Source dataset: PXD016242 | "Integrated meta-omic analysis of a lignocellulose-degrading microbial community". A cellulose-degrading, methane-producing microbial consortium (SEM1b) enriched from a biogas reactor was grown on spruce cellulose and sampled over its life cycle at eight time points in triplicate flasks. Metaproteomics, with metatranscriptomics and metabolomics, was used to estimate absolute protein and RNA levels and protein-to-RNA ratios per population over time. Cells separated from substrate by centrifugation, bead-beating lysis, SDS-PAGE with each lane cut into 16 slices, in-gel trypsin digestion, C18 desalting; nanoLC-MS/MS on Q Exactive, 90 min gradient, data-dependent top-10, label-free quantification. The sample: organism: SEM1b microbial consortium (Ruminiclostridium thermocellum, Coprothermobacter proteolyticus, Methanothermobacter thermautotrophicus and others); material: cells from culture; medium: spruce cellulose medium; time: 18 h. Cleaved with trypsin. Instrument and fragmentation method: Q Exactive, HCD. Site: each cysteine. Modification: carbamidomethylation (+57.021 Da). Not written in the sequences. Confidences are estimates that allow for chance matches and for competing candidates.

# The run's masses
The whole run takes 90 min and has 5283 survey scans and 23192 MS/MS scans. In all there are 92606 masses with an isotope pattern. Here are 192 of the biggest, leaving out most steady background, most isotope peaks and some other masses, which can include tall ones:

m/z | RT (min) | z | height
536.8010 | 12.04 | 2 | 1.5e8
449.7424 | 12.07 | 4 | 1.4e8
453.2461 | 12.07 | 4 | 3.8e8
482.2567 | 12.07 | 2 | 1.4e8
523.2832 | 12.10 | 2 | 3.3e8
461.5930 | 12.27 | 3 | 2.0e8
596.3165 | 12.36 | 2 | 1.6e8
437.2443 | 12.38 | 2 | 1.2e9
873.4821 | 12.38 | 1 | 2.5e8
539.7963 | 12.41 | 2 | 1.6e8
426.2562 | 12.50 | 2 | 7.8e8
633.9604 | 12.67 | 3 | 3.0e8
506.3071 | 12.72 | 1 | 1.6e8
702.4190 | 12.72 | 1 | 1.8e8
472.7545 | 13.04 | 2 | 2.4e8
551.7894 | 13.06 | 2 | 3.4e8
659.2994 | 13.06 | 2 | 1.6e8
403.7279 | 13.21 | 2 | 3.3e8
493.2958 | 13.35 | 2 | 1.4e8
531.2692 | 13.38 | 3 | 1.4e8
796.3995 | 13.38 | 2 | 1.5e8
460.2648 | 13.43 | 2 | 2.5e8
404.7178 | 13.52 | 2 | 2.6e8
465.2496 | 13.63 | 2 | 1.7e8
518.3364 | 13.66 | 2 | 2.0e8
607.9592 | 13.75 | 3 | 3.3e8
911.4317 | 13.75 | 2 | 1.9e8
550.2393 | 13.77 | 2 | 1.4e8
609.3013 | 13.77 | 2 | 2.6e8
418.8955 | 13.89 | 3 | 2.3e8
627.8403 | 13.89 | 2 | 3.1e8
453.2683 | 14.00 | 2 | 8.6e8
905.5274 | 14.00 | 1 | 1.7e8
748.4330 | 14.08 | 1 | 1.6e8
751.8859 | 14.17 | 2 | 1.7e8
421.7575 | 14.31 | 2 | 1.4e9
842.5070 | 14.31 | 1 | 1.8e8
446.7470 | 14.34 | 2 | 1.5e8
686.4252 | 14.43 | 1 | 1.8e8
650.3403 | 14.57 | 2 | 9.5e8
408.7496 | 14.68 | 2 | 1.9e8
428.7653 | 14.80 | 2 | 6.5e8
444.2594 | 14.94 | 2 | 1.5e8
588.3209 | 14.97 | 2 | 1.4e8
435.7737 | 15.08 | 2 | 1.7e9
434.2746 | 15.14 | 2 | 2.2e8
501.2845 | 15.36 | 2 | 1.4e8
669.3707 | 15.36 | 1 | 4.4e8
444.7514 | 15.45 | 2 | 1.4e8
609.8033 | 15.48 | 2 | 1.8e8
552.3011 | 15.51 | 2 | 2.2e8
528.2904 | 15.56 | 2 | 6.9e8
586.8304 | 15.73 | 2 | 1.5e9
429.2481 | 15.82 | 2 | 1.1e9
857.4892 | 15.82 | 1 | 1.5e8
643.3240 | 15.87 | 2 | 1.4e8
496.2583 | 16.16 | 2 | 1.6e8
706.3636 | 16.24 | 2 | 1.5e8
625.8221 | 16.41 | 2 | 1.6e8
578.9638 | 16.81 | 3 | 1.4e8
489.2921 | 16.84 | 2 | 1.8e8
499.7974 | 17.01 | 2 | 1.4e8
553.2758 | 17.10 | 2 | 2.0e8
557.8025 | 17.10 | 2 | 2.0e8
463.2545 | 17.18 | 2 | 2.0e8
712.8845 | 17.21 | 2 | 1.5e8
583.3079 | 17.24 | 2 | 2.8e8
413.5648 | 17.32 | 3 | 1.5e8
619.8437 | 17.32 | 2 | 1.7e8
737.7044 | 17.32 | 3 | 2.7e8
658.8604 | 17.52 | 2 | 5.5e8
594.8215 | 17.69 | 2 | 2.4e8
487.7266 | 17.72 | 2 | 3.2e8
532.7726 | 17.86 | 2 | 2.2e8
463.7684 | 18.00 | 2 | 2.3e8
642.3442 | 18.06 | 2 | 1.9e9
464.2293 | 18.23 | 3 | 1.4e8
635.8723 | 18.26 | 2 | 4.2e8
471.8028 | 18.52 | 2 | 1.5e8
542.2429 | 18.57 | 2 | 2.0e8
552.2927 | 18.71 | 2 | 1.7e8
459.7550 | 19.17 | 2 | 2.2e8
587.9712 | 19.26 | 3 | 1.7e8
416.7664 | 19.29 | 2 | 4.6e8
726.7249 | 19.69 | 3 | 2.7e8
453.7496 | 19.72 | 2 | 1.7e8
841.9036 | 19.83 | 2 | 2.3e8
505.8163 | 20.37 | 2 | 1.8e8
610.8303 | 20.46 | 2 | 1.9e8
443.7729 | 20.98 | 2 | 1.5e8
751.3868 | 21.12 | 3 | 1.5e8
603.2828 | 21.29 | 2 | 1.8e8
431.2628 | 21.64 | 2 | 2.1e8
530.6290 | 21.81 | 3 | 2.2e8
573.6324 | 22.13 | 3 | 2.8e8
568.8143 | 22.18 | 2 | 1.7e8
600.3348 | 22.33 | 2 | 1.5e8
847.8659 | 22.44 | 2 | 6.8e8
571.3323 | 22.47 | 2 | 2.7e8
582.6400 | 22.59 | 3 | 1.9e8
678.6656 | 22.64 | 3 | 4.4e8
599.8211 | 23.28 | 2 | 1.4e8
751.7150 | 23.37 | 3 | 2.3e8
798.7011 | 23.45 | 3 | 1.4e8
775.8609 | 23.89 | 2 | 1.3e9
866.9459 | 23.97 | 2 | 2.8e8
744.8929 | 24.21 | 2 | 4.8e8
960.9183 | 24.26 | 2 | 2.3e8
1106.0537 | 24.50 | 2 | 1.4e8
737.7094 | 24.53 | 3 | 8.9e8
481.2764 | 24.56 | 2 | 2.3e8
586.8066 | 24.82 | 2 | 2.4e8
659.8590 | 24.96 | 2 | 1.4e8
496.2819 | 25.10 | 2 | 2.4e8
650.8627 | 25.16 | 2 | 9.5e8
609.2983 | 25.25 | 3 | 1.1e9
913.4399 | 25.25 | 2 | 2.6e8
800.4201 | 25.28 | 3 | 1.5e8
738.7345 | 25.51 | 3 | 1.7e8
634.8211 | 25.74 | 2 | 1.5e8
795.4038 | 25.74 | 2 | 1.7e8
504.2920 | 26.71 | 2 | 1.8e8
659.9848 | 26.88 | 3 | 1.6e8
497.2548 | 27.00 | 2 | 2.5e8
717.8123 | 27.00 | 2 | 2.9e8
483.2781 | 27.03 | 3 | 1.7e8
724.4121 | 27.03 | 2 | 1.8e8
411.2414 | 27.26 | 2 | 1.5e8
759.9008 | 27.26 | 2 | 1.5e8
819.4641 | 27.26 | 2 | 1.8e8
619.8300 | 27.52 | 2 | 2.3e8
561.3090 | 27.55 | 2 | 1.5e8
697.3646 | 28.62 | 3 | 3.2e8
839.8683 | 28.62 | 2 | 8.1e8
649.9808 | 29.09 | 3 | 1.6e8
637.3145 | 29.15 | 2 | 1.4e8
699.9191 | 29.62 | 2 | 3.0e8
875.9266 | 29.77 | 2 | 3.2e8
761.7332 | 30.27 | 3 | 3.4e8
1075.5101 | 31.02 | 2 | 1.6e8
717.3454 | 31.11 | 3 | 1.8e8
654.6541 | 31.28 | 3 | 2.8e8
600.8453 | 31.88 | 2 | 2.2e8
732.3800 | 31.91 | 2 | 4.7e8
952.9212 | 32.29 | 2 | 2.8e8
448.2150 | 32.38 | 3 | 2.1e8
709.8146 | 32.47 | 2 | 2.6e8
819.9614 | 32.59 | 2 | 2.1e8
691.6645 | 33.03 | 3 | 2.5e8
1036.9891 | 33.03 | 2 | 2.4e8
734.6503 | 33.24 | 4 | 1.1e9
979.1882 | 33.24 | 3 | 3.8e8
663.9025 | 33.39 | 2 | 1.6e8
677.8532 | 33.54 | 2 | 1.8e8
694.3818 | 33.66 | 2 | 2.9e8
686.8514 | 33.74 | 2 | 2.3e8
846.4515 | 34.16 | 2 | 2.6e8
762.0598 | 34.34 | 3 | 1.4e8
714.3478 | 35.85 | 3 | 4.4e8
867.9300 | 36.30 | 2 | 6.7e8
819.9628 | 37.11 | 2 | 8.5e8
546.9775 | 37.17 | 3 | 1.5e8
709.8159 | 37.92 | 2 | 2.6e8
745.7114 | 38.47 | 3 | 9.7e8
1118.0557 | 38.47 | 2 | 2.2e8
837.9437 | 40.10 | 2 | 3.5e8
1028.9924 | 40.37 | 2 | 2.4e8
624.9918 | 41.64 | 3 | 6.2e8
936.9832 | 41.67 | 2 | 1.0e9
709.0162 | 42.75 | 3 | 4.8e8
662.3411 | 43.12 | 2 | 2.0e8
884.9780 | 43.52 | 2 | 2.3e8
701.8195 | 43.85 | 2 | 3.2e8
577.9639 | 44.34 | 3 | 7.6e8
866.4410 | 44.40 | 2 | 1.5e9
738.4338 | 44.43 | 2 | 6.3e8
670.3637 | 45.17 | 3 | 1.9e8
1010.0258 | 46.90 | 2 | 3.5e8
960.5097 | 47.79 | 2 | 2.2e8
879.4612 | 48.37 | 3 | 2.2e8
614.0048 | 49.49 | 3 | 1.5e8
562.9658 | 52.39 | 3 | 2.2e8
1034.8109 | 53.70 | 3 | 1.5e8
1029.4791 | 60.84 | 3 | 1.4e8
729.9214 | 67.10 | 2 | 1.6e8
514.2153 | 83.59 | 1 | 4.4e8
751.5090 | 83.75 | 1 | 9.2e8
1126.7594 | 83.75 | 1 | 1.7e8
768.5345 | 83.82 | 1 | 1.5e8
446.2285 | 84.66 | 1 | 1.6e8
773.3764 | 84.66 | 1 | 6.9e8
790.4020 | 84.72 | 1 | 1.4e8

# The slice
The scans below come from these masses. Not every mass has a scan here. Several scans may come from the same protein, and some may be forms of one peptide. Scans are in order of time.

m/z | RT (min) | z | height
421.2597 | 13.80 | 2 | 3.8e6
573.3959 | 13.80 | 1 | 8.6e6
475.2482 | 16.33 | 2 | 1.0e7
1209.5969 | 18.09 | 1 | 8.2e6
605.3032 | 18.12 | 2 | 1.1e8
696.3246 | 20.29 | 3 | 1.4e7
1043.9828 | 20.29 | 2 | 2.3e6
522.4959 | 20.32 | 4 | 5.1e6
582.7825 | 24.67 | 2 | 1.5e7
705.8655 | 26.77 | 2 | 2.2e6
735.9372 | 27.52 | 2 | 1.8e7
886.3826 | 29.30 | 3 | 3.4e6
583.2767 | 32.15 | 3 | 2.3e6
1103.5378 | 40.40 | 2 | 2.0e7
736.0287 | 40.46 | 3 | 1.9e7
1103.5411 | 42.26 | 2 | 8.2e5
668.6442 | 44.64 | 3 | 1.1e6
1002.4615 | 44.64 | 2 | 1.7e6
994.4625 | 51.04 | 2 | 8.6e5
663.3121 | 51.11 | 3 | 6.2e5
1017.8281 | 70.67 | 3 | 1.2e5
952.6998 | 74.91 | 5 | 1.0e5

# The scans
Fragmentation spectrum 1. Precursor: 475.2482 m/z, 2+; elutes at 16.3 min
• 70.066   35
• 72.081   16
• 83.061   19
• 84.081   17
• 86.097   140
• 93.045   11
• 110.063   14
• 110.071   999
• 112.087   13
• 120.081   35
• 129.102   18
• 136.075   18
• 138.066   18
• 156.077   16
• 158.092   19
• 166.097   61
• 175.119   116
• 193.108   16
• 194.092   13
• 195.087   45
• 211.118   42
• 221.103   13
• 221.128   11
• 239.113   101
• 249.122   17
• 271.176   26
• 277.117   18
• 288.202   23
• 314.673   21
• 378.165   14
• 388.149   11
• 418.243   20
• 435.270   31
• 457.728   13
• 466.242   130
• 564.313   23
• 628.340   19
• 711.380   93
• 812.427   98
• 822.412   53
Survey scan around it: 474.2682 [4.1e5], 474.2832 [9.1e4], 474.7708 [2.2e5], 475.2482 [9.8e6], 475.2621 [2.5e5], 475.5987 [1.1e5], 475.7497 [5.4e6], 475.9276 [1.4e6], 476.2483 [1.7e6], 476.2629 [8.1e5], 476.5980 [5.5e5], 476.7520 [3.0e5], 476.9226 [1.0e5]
Peak assignments: none
Putative peptide: no peptide assigned

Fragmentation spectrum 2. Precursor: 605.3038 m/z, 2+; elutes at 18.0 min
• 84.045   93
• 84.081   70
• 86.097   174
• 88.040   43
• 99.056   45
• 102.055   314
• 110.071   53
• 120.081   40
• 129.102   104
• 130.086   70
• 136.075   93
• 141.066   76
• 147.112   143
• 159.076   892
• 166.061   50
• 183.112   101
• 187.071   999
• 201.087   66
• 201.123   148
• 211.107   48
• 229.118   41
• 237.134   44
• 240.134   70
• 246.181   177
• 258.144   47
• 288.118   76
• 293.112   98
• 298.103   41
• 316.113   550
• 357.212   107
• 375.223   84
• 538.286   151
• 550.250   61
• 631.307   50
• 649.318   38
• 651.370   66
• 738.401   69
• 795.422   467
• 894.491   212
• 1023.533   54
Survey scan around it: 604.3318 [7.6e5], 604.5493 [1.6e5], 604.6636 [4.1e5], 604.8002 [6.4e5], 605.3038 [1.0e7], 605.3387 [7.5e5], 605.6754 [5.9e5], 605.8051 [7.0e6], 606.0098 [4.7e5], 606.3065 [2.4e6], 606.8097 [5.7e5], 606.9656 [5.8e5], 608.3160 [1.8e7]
Peak assignments:
147.112,y1
246.181,y2
375.223,y3
538.286,y4
651.370,y5
738.401,y6
795.422,y7
894.491,y8
1023.533,y9
187.071,b2
316.113,b3
129.102,y1-H2O
130.086,y1-NH3
357.212,y3-H2O
298.103,b3-H2O
88.040,a1
159.076,a2
288.118,a3
183.112,internal-SL-H2O
201.087,internal-AE
201.123,internal-SL
211.107,internal-EV-H2O
229.118,internal-EV
240.134,internal-GSL-H2O
258.144,internal-GSL
293.112,internal-YE
84.045,imm. E-H2O
84.081,imm. K-NH3
86.097,imm. L/I
102.055,imm. E
136.075,imm. Y
Putative peptide: DAEVGSLYEVK
Est. probability: 99%
From: DUF1911 domain-containing protein (Cthe_2826, A3DJ96, Acetivibrio thermocellus)

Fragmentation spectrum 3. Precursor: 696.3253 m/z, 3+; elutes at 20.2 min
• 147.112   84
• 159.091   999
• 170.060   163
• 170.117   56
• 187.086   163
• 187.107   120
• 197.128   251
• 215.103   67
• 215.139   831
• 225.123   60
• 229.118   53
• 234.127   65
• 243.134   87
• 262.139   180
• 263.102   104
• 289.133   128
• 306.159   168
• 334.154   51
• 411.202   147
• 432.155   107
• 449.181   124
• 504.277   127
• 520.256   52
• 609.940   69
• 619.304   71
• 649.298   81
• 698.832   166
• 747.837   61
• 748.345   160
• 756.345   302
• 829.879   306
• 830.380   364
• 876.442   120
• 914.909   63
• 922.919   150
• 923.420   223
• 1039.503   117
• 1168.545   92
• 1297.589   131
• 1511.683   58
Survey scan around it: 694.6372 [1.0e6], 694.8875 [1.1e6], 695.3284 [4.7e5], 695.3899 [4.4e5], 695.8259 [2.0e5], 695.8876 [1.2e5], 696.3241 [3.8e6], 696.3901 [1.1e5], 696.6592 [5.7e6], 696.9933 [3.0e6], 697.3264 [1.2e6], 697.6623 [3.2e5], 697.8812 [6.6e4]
Peak assignments:
147.112,y1
262.139,y2
504.277,y4
619.304,y5
748.345,y6
876.442,y7
1039.503,y8
520.256,y8^2+
1168.545,y9
1297.589,y10
649.298,y10^2+
698.832,y11^2+
1511.683,y12
756.345,y12^2+
829.879,y13^2+
922.919,y14^2+
243.134,b2
187.107,y3-NH3^2+
747.837,y12-NH3^2+
225.123,b2-H2O
411.202,b3-H2O
215.139,a2
215.103,internal-DV
229.118,internal-VE
263.102,internal-FD
306.159,internal-WF-CO
334.154,internal-WF
449.181,internal-WFD
159.091,imm. W
830.380,y13^2+ 13C
923.420,y14^2+ 13C
Putative peptide: EIWFDVEEYKEDNKDK
Est. probability: 99%
From: DUF1911 domain-containing protein (Cthe_2826, A3DJ96, Acetivibrio thermocellus)

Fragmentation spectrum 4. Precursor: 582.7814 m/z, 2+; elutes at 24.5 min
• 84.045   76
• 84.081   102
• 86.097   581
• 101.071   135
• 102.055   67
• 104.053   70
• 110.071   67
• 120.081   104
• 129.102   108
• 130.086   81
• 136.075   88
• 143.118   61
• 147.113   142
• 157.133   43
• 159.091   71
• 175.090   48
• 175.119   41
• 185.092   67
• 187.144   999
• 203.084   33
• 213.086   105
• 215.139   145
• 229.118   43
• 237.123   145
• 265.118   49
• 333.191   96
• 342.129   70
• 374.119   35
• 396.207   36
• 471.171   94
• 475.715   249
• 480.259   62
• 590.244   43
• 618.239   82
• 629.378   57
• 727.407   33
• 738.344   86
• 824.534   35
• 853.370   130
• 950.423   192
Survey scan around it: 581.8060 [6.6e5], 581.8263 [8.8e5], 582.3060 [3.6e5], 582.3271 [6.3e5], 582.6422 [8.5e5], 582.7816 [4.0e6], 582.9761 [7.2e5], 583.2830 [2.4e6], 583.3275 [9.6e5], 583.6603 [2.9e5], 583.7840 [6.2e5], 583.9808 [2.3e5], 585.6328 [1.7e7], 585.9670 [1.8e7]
Peak assignments:
147.113,y1
333.191,y2
480.259,y3
738.344,y5
853.370,y6
950.423,y7
475.715,y7^2+
215.139,b2
129.102,y1-H2O
130.086,y1-NH3
187.144,a2
185.092,internal-PD-CO
213.086,internal-PD
342.129,internal-PDE
374.119,internal-DEE
471.171,internal-PDEE
618.239,internal-PDEEF
84.045,imm. E-H2O
84.081,imm. K-NH3
86.097,imm. L/I
102.055,imm. E
120.081,imm. F
159.091,imm. W
Putative peptide: TLPDEEFWK
Est. probability: 99%
From: DUF1911 domain-containing protein (Cthe_2826, A3DJ96, Acetivibrio thermocellus)

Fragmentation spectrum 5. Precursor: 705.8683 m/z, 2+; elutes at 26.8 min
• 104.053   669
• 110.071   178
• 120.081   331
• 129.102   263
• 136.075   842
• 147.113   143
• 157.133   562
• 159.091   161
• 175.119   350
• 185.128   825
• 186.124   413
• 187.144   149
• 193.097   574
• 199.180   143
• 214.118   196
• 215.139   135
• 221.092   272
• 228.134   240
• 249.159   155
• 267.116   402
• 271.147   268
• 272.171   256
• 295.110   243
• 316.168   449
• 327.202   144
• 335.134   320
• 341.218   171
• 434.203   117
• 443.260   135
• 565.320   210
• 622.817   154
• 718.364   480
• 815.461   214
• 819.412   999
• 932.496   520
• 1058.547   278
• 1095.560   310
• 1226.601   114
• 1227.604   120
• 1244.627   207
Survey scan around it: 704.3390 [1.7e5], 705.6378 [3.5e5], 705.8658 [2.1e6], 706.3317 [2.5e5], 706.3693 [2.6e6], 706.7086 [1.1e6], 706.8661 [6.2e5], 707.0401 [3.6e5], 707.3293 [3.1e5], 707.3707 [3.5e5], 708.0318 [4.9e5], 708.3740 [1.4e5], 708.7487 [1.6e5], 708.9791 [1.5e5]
Peak assignments:
175.119,y1
718.364,y6
819.412,y7
932.496,y8
1095.560,y9
1226.601,y10
185.128,b2
316.168,b3
157.133,a2
187.144,internal-IT-CO
215.139,internal-IT
228.134,internal-NI
267.116,internal-MY-CO
295.110,internal-MY
104.053,imm. M
136.075,imm. Y
1227.604,y10 13C
Putative peptide: ALMYITGMQNIR
Est. probability: 99%
From: Asparagine--tRNA ligase (asnS, L7VIQ9, Thermoclostridium stercorarium)

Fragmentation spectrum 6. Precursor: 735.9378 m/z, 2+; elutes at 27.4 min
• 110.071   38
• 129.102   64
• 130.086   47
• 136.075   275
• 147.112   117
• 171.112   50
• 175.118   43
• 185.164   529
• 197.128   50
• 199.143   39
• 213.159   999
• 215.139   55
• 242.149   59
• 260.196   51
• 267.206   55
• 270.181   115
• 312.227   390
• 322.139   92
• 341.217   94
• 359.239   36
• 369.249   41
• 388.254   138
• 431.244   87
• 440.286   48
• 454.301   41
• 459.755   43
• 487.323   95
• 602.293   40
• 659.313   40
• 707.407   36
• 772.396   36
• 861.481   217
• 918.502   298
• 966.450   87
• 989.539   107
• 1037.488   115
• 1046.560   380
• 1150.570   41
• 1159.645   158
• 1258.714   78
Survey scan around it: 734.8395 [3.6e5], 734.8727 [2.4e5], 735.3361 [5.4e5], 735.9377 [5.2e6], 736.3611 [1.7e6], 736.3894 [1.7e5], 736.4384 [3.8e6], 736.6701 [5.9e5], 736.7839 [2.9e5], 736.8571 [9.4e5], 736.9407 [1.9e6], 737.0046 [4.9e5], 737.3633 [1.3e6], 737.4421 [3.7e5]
Peak assignments:
147.112,y1
260.196,y2
388.254,y4
487.323,y5
707.407,y7
861.481,y9
431.244,y9^2+
918.502,y10
459.755,y10^2+
989.539,y11
1046.560,y12
1159.645,y13
1258.714,y14
213.159,b2
312.227,b3
129.102,y1-H2O
130.086,y1-NH3
185.164,a2
171.112,internal-IG
199.143,internal-VV
242.149,internal-IGA
270.181,internal-VIG
341.217,internal-VIGA
369.249,internal-VVIG
136.075,imm. Y
Putative peptide: IVVIGAGPGGYVGAIK
Est. probability: 75%

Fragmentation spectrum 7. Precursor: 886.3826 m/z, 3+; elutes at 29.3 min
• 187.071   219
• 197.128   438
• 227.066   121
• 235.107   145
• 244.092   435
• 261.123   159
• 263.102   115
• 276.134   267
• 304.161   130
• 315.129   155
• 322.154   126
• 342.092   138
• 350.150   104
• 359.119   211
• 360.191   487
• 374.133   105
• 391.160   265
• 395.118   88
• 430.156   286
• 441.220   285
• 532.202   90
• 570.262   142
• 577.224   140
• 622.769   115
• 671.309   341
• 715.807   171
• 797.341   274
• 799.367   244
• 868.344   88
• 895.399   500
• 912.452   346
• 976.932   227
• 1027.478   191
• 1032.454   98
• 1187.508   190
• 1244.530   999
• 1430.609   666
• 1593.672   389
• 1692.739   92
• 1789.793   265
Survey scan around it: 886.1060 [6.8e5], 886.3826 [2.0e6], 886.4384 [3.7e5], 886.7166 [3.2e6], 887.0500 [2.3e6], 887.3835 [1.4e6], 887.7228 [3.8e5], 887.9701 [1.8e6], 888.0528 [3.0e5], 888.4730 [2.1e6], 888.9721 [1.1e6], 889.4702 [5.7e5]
Peak assignments:
304.161,y2
441.220,y3
570.262,y4
671.309,y5
799.367,y6
912.452,y7
1027.478,y8
1187.508,y9
1244.530,y10
622.769,y10^2+
1430.609,y11
715.807,y11^2+
1593.672,y12
797.341,y12^2+
1692.739,y13
1789.793,y14
895.399,y14^2+
976.932,y15^2+
187.071,b2
315.129,b3
430.156,b4
577.224,b5
868.344,b7
1032.454,y16-NH3^2+
197.128,internal-PV
235.107,internal-DF-CO
244.092,internal-DQ
261.123,internal-YP
263.102,internal-DF
276.134,internal-FQ
322.154,internal-YW-CO
350.150,internal-YW
359.119,internal-DQD
360.191,internal-YPV
391.160,internal-QDF
Putative peptide: ADQDFQYPVYWGCDLQTEHER
Est. probability: 99%
From: Asparagine--tRNA ligase (asnS, L7VIQ9, Thermoclostridium stercorarium)

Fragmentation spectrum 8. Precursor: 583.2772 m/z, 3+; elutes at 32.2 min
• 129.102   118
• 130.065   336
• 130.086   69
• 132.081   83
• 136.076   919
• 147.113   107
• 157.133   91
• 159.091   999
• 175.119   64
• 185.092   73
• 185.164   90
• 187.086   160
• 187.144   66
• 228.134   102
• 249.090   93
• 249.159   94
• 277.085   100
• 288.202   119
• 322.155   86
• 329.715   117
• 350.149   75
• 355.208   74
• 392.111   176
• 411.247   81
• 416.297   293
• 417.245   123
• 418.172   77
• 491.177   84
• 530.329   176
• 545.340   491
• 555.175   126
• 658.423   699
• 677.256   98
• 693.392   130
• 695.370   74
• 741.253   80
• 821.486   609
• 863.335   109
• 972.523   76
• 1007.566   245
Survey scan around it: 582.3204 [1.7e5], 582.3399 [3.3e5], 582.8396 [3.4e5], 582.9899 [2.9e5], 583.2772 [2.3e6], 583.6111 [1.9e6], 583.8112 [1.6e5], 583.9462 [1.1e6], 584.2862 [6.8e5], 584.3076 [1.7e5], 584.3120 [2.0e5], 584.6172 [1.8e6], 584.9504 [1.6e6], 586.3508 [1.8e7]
Peak assignments:
147.113,y1
416.297,y3
545.340,y4
658.423,y5
329.715,y5^2+
821.486,y6
411.247,y6^2+
1007.566,y7
277.085,b2
392.111,b3
555.175,b4
741.253,b5
129.102,y1-H2O
130.086,y1-NH3
491.177,b4-CH4SO
677.256,b5-CH4SO
863.335,b6-CH4SO
249.090,a2
322.155,internal-YW-CO
350.149,internal-YW
136.076,imm. Y
159.091,imm. W
Putative peptide: M(+15.99)EDYWWYLELRK
Est. probability: 99%
From: Asparagine--tRNA ligase (asnS, L7VIQ9, Thermoclostridium stercorarium)

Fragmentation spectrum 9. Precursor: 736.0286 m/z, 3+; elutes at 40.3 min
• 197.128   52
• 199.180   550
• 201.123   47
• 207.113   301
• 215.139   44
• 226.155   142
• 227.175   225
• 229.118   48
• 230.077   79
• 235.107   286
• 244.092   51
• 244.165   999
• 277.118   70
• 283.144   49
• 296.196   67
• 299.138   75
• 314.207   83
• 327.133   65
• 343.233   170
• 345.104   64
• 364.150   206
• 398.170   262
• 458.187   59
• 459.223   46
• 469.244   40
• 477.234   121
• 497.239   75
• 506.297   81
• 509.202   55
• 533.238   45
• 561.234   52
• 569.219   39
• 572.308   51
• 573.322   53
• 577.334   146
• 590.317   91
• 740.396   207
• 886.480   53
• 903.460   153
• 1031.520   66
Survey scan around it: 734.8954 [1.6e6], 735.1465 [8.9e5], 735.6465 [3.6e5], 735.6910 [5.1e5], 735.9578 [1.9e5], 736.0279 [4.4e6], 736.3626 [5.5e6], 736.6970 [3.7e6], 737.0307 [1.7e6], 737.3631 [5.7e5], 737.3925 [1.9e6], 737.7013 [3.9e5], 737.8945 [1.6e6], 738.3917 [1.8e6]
Peak assignments:
244.165,y2
343.233,y3
506.297,y4
577.334,y5
740.396,y6
903.460,y7
1031.520,y8
227.175,b2
314.207,b3
590.317,b5
226.155,y2-H2O
296.196,b3-H2O
572.308,b5-H2O
199.180,a2
197.128,internal-VP
201.123,internal-IS
207.113,internal-SF-CO
229.118,internal-LD
230.077,internal-DN
235.107,internal-SF
244.092,internal-DQ
277.118,internal-FE
299.138,internal-YY-CO
327.133,internal-YY
345.104,internal-DND
364.150,internal-SFE
398.170,internal-YYA
458.187,internal-LDND
477.234,internal-ISFE
497.239,internal-YAYV
561.234,internal-YYAY
Putative peptide: LISFELDNDQQYYAYVPK
Est. probability: 99%
From: DUF1911 domain-containing protein (Cthe_2826, A3DJ96, Acetivibrio thermocellus)

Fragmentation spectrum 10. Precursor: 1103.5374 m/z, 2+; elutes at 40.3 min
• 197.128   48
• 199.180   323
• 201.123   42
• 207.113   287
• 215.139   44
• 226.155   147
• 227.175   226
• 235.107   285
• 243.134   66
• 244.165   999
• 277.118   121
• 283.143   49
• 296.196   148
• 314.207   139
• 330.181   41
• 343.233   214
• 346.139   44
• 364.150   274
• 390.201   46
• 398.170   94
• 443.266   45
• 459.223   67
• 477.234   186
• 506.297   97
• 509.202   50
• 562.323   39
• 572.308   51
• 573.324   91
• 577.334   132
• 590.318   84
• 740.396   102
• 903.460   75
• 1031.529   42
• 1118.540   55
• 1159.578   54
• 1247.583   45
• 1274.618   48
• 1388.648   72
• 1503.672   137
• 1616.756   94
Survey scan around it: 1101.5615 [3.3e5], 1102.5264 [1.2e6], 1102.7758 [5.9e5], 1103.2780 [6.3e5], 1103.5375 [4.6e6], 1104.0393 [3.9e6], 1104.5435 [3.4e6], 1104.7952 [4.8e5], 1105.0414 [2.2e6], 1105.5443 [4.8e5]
Same neutral mass as scan 9, in a different charge state and at about the same time. Recurring here: scan 9's b3, b5, y2, y3, y4, y5, y6 and y7.
Peak assignments:
244.165,y2
343.233,y3
506.297,y4
577.334,y5
740.396,y6
903.460,y7
1159.578,y9
1388.648,y11
1503.672,y12
1616.756,y13
227.175,b2
314.207,b3
590.318,b5
226.155,y2-H2O
296.196,b3-H2O
443.266,b4-H2O
572.308,b5-H2O
199.180,a2
562.323,a5
197.128,internal-VP
201.123,internal-IS
207.113,internal-SF-CO
215.139,internal-EL-CO
235.107,internal-SF
243.134,internal-EL
277.118,internal-FE
346.139,internal-SFE-H2O
364.150,internal-SFE
390.201,internal-FEL
398.170,internal-YYA
477.234,internal-ISFE
Putative peptide: LISFELDNDQQYYAYVPK
Est. probability: 99%
From: DUF1911 domain-containing protein (Cthe_2826, A3DJ96, Acetivibrio thermocellus)

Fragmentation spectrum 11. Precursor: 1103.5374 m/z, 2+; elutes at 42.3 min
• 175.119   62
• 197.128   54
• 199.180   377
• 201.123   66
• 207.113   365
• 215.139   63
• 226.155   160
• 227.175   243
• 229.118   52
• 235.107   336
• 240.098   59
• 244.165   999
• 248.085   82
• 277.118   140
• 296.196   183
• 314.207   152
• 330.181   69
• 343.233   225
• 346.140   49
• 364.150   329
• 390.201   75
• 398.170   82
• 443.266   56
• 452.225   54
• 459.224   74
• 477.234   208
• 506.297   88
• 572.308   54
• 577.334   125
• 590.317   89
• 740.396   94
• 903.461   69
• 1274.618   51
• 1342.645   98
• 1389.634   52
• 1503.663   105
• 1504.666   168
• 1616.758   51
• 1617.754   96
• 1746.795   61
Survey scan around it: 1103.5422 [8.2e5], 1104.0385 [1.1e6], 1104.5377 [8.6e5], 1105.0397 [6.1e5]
The same precursor as scan 10, but 2 min later. Shared peaks include that scan's y2, y3, y4, y5, y6, y7, y12 and y13.
Peak assignments:
244.165,y2
343.233,y3
506.297,y4
577.334,y5
740.396,y6
903.461,y7
1503.663,y12
1616.758,y13
227.175,b2
314.207,b3
590.317,b5
226.155,y2-H2O
296.196,b3-H2O
443.266,b4-H2O
572.308,b5-H2O
199.180,a2
197.128,internal-VP
201.123,internal-IS
207.113,internal-SF-CO
229.118,internal-LD
235.107,internal-SF
277.118,internal-FE
346.140,internal-SFE-H2O
364.150,internal-SFE
390.201,internal-FEL
398.170,internal-YYA
477.234,internal-ISFE
1504.666,y12 13C
1617.754,y13 13C
Putative peptide: LISFELDNDQQYYAYVPK
Est. probability: 98%
From: DUF1911 domain-containing protein (Cthe_2826, A3DJ96, Acetivibrio thermocellus)

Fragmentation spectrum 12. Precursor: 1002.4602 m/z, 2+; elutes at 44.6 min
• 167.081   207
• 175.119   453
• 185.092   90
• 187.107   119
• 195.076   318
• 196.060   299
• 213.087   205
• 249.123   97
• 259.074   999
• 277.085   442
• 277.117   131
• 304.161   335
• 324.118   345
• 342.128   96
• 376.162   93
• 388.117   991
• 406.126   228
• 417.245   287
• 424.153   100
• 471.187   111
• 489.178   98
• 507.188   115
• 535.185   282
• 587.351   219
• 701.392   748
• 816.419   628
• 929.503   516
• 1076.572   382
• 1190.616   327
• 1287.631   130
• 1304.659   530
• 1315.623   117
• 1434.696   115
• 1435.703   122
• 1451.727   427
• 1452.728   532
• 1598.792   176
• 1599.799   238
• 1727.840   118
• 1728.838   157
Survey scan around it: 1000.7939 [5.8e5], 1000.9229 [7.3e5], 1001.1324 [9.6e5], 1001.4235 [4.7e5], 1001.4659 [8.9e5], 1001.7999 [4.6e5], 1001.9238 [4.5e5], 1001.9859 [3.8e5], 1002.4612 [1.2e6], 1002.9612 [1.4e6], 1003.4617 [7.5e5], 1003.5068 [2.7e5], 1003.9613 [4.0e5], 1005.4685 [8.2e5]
Peak assignments:
175.119,y1
304.161,y2
417.245,y3
587.351,y5
701.392,y6
816.419,y7
929.503,y8
1076.572,y9
1190.616,y10
1304.659,y11
1451.727,y12
1598.792,y13
1727.840,y14
277.085,b2
406.126,b3
1287.631,y11-NH3
1434.696,y12-NH3
213.087,b2-CH4SO
259.074,b2-H2O
342.128,b3-CH4SO
388.117,b3-H2O
535.185,b4-H2O
249.123,internal-EF-CO
277.117,internal-EF
376.162,internal-FNN
424.153,internal-M(+15.99)EF
1435.703,y12-NH3 13C
1452.728,y12 13C
1599.799,y13 13C
1728.838,y14 13C
Putative peptide: EM(+15.99)EFFNNFIDNGLIER
Est. probability: 99%
From: Asparagine--tRNA ligase (asnS, L7VIQ9, Thermoclostridium stercorarium)

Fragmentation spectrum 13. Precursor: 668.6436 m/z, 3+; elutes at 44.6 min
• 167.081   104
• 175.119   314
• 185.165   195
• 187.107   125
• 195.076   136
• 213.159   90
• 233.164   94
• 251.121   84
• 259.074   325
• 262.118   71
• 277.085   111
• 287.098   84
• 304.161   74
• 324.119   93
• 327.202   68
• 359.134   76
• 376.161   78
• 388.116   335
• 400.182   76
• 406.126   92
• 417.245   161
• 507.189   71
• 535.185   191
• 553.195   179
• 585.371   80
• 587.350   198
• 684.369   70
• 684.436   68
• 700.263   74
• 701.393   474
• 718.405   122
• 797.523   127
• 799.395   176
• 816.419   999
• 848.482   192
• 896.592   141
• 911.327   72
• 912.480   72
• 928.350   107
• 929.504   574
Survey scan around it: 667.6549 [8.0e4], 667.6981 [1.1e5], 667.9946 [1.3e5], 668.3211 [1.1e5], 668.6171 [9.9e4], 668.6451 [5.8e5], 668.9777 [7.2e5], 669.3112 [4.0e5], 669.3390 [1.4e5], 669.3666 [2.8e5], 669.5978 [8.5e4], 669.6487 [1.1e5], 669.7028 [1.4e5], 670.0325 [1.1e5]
Same neutral mass as scan 12, at another charge and at about the same time. The peaks in common include that scan's b3, y1, y2, y3, y5, y6, y7 and y8.
Peak assignments:
175.119,y1
304.161,y2
417.245,y3
587.350,y5
701.393,y6
816.419,y7
929.504,y8
277.085,b2
406.126,b3
553.195,b4
700.263,b5
928.350,b7
684.369,y6-NH3
799.395,y7-NH3
912.480,y8-NH3
259.074,b2-H2O
388.116,b3-H2O
535.185,b4-H2O
911.327,b7-NH3
262.118,internal-FN
287.098,internal-DNG
376.161,internal-FNN
400.182,internal-IDNG
Putative peptide: EM(+15.99)EFFNNFIDNGLIER
Est. probability: 99%
From: Asparagine--tRNA ligase (asnS, L7VIQ9, Thermoclostridium stercorarium)

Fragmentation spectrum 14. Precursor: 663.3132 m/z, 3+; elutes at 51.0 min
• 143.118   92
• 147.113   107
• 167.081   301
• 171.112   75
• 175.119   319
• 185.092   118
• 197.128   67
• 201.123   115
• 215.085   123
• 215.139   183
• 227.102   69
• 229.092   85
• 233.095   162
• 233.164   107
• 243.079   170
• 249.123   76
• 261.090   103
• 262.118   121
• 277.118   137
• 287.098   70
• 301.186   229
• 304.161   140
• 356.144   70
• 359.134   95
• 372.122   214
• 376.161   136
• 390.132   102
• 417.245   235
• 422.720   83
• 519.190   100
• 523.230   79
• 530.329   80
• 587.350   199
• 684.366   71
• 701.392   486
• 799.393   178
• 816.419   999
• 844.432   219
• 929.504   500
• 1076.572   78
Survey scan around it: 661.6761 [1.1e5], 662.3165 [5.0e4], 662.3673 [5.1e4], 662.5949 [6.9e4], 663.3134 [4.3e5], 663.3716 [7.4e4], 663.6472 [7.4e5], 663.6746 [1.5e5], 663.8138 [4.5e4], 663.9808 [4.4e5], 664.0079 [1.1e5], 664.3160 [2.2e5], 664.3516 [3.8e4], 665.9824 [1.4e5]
Relative to scan 12, the neutral mass is about 15.99 Da lighter. Shared peaks include that scan's y1, y2, y3, y5, y6, y7, y8 and y9. Moved by the same mass: scan 12's b2 to 261.090, b3 to 390.132.
Peak assignments:
175.119,y1
304.161,y2
417.245,y3
530.329,y4
587.350,y5
701.392,y6
816.419,y7
929.504,y8
1076.572,y9
261.090,b2
390.132,b3
684.366,y6-NH3
799.393,y7-NH3
243.079,b2-H2O
372.122,b3-H2O
519.190,b4-H2O
233.095,a2
143.118,internal-GL-CO
171.112,internal-GL
229.092,internal-NN
249.123,internal-EF-CO
262.118,internal-FN
277.118,internal-EF
287.098,internal-DNG
376.161,internal-FNN
523.230,internal-FFNN
Putative peptide: EMEFFNNFIDNGLIER
Est. probability: 99%
From: Asparagine--tRNA ligase (asnS, L7VIQ9, Thermoclostridium stercorarium)

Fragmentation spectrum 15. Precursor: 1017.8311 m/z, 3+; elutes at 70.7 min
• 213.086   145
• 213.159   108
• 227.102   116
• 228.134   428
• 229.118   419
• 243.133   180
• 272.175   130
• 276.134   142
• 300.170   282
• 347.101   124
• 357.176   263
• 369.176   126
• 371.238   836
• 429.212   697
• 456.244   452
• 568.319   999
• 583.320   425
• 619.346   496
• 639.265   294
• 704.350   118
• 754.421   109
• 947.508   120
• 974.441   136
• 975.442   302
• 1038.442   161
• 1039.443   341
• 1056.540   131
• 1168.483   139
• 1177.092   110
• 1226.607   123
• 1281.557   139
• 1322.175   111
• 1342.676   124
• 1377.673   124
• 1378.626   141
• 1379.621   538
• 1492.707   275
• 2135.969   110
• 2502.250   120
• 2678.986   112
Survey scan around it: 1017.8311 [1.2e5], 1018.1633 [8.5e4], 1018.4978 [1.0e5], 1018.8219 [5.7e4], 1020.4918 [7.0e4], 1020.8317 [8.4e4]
Peak assignments:
639.265,y5
1038.442,y9
228.134,b2
456.244,b4
1056.540,b9
974.441,y9-CH4SO
975.442,y9-CH4SO 13C
1039.443,y9 13C
Putative peptide: INLDILENMGVETVEVLEGNDLTDM(+15.99)EK with an M+2 precursor
Est. probability: 55%
From: Bifunctional NAD(P)H-hydrate repair enzyme (nnrD, A3DIW6, Acetivibrio thermocellus), if the peptide is right

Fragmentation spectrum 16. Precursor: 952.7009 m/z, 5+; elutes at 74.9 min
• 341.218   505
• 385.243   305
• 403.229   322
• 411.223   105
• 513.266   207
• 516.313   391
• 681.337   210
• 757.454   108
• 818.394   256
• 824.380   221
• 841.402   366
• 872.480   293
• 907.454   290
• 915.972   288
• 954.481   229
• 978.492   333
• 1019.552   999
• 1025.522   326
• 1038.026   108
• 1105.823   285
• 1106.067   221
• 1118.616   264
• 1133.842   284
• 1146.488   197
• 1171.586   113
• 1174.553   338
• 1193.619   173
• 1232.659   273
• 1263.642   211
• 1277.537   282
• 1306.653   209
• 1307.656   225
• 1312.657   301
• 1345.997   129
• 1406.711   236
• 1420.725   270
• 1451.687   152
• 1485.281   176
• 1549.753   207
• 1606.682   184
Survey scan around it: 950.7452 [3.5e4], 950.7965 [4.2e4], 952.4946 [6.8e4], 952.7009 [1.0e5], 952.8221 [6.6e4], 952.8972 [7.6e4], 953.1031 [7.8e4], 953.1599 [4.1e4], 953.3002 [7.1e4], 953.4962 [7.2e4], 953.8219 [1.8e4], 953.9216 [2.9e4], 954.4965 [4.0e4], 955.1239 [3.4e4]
Peak assignments:
681.337,y5
818.394,y6
1451.687,y11
1171.586,y18^2+
1263.642,y30^3+
1312.657,y31^3+
341.218,b3
Putative peptide: NLLGTIIVFMLVDKDYILQLDYKEELIDYIEN(+0.98)IHNYWAK
Est. probability: 20%
Also possible: NLLGTIIVFMLVDKDYILQLDYKEELIDYIENIHNYWAK with an M+1 precursor 20%; NLLGTIIVFMLVDKDYILQ(+0.98)LDYKEELIDYIENIHNYWAK 5%
From: DUF1911 domain-containing protein (Cthe_2826, A3DJ96, Acetivibrio thermocellus), if the peptide is right

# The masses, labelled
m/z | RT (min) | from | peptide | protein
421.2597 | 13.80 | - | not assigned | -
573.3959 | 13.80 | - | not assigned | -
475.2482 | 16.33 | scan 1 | not assigned | -
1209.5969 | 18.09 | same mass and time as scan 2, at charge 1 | DAEVGSLYEVK | DUF1911 domain-containing protein (A3DJ96)
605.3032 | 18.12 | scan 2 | DAEVGSLYEVK | DUF1911 domain-containing protein (A3DJ96)
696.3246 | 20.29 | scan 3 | EIWFDVEEYKEDNKDK | DUF1911 domain-containing protein (A3DJ96)
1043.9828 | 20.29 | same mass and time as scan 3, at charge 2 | EIWFDVEEYKEDNKDK | DUF1911 domain-containing protein (A3DJ96)
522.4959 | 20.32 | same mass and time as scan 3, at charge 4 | EIWFDVEEYKEDNKDK | DUF1911 domain-containing protein (A3DJ96)
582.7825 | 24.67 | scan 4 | TLPDEEFWK | DUF1911 domain-containing protein (A3DJ96)
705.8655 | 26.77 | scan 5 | ALMYITGMQNIR | asnS
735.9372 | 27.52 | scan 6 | IVVIGAGPGGYVGAIK (uncertain) | -
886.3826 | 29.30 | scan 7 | ADQDFQYPVYWGCDLQTEHER | asnS
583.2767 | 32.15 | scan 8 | M(+15.99)EDYWWYLELRK | asnS
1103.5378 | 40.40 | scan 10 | LISFELDNDQQYYAYVPK | DUF1911 domain-containing protein (A3DJ96)
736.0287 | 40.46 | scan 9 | LISFELDNDQQYYAYVPK | DUF1911 domain-containing protein (A3DJ96)
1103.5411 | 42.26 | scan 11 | LISFELDNDQQYYAYVPK | DUF1911 domain-containing protein (A3DJ96)
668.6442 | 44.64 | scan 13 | EM(+15.99)EFFNNFIDNGLIER | asnS
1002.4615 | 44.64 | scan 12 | EM(+15.99)EFFNNFIDNGLIER | asnS
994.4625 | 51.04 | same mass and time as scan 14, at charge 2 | EMEFFNNFIDNGLIER | asnS
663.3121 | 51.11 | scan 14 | EMEFFNNFIDNGLIER | asnS
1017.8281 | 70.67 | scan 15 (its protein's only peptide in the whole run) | INLDILENMGVETVEVLEGNDLTDM(+15.99)EK with an M+2 precursor (uncertain) | nnrD, if the peptide is right (rests on one peptide)
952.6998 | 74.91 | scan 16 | NLLGTIIVFMLVDKDYILQLDYKEELIDYIEN(+0.98)IHNYWAK (only a guess) | DUF1911 domain-containing protein (A3DJ96), if the peptide is right

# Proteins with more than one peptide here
- Scans 2, 3, 4, 9, 10 and 11: 4 peptides of DUF1911 domain-containing protein (Cthe_2826, A3DJ96, Acetivibrio thermocellus). These scans cover residues 301-309, 315-330 and 374-402 of its 412 residues. Scan 16 may belong here too.
- Scans 5, 7, 8, 12, 13 and 14: 4 peptides of Asparagine--tRNA ligase (asnS, L7VIQ9, Thermoclostridium stercorarium). These scans cover residues 281-296, 320-340, 411-422 and 438-449 of its 463 residues.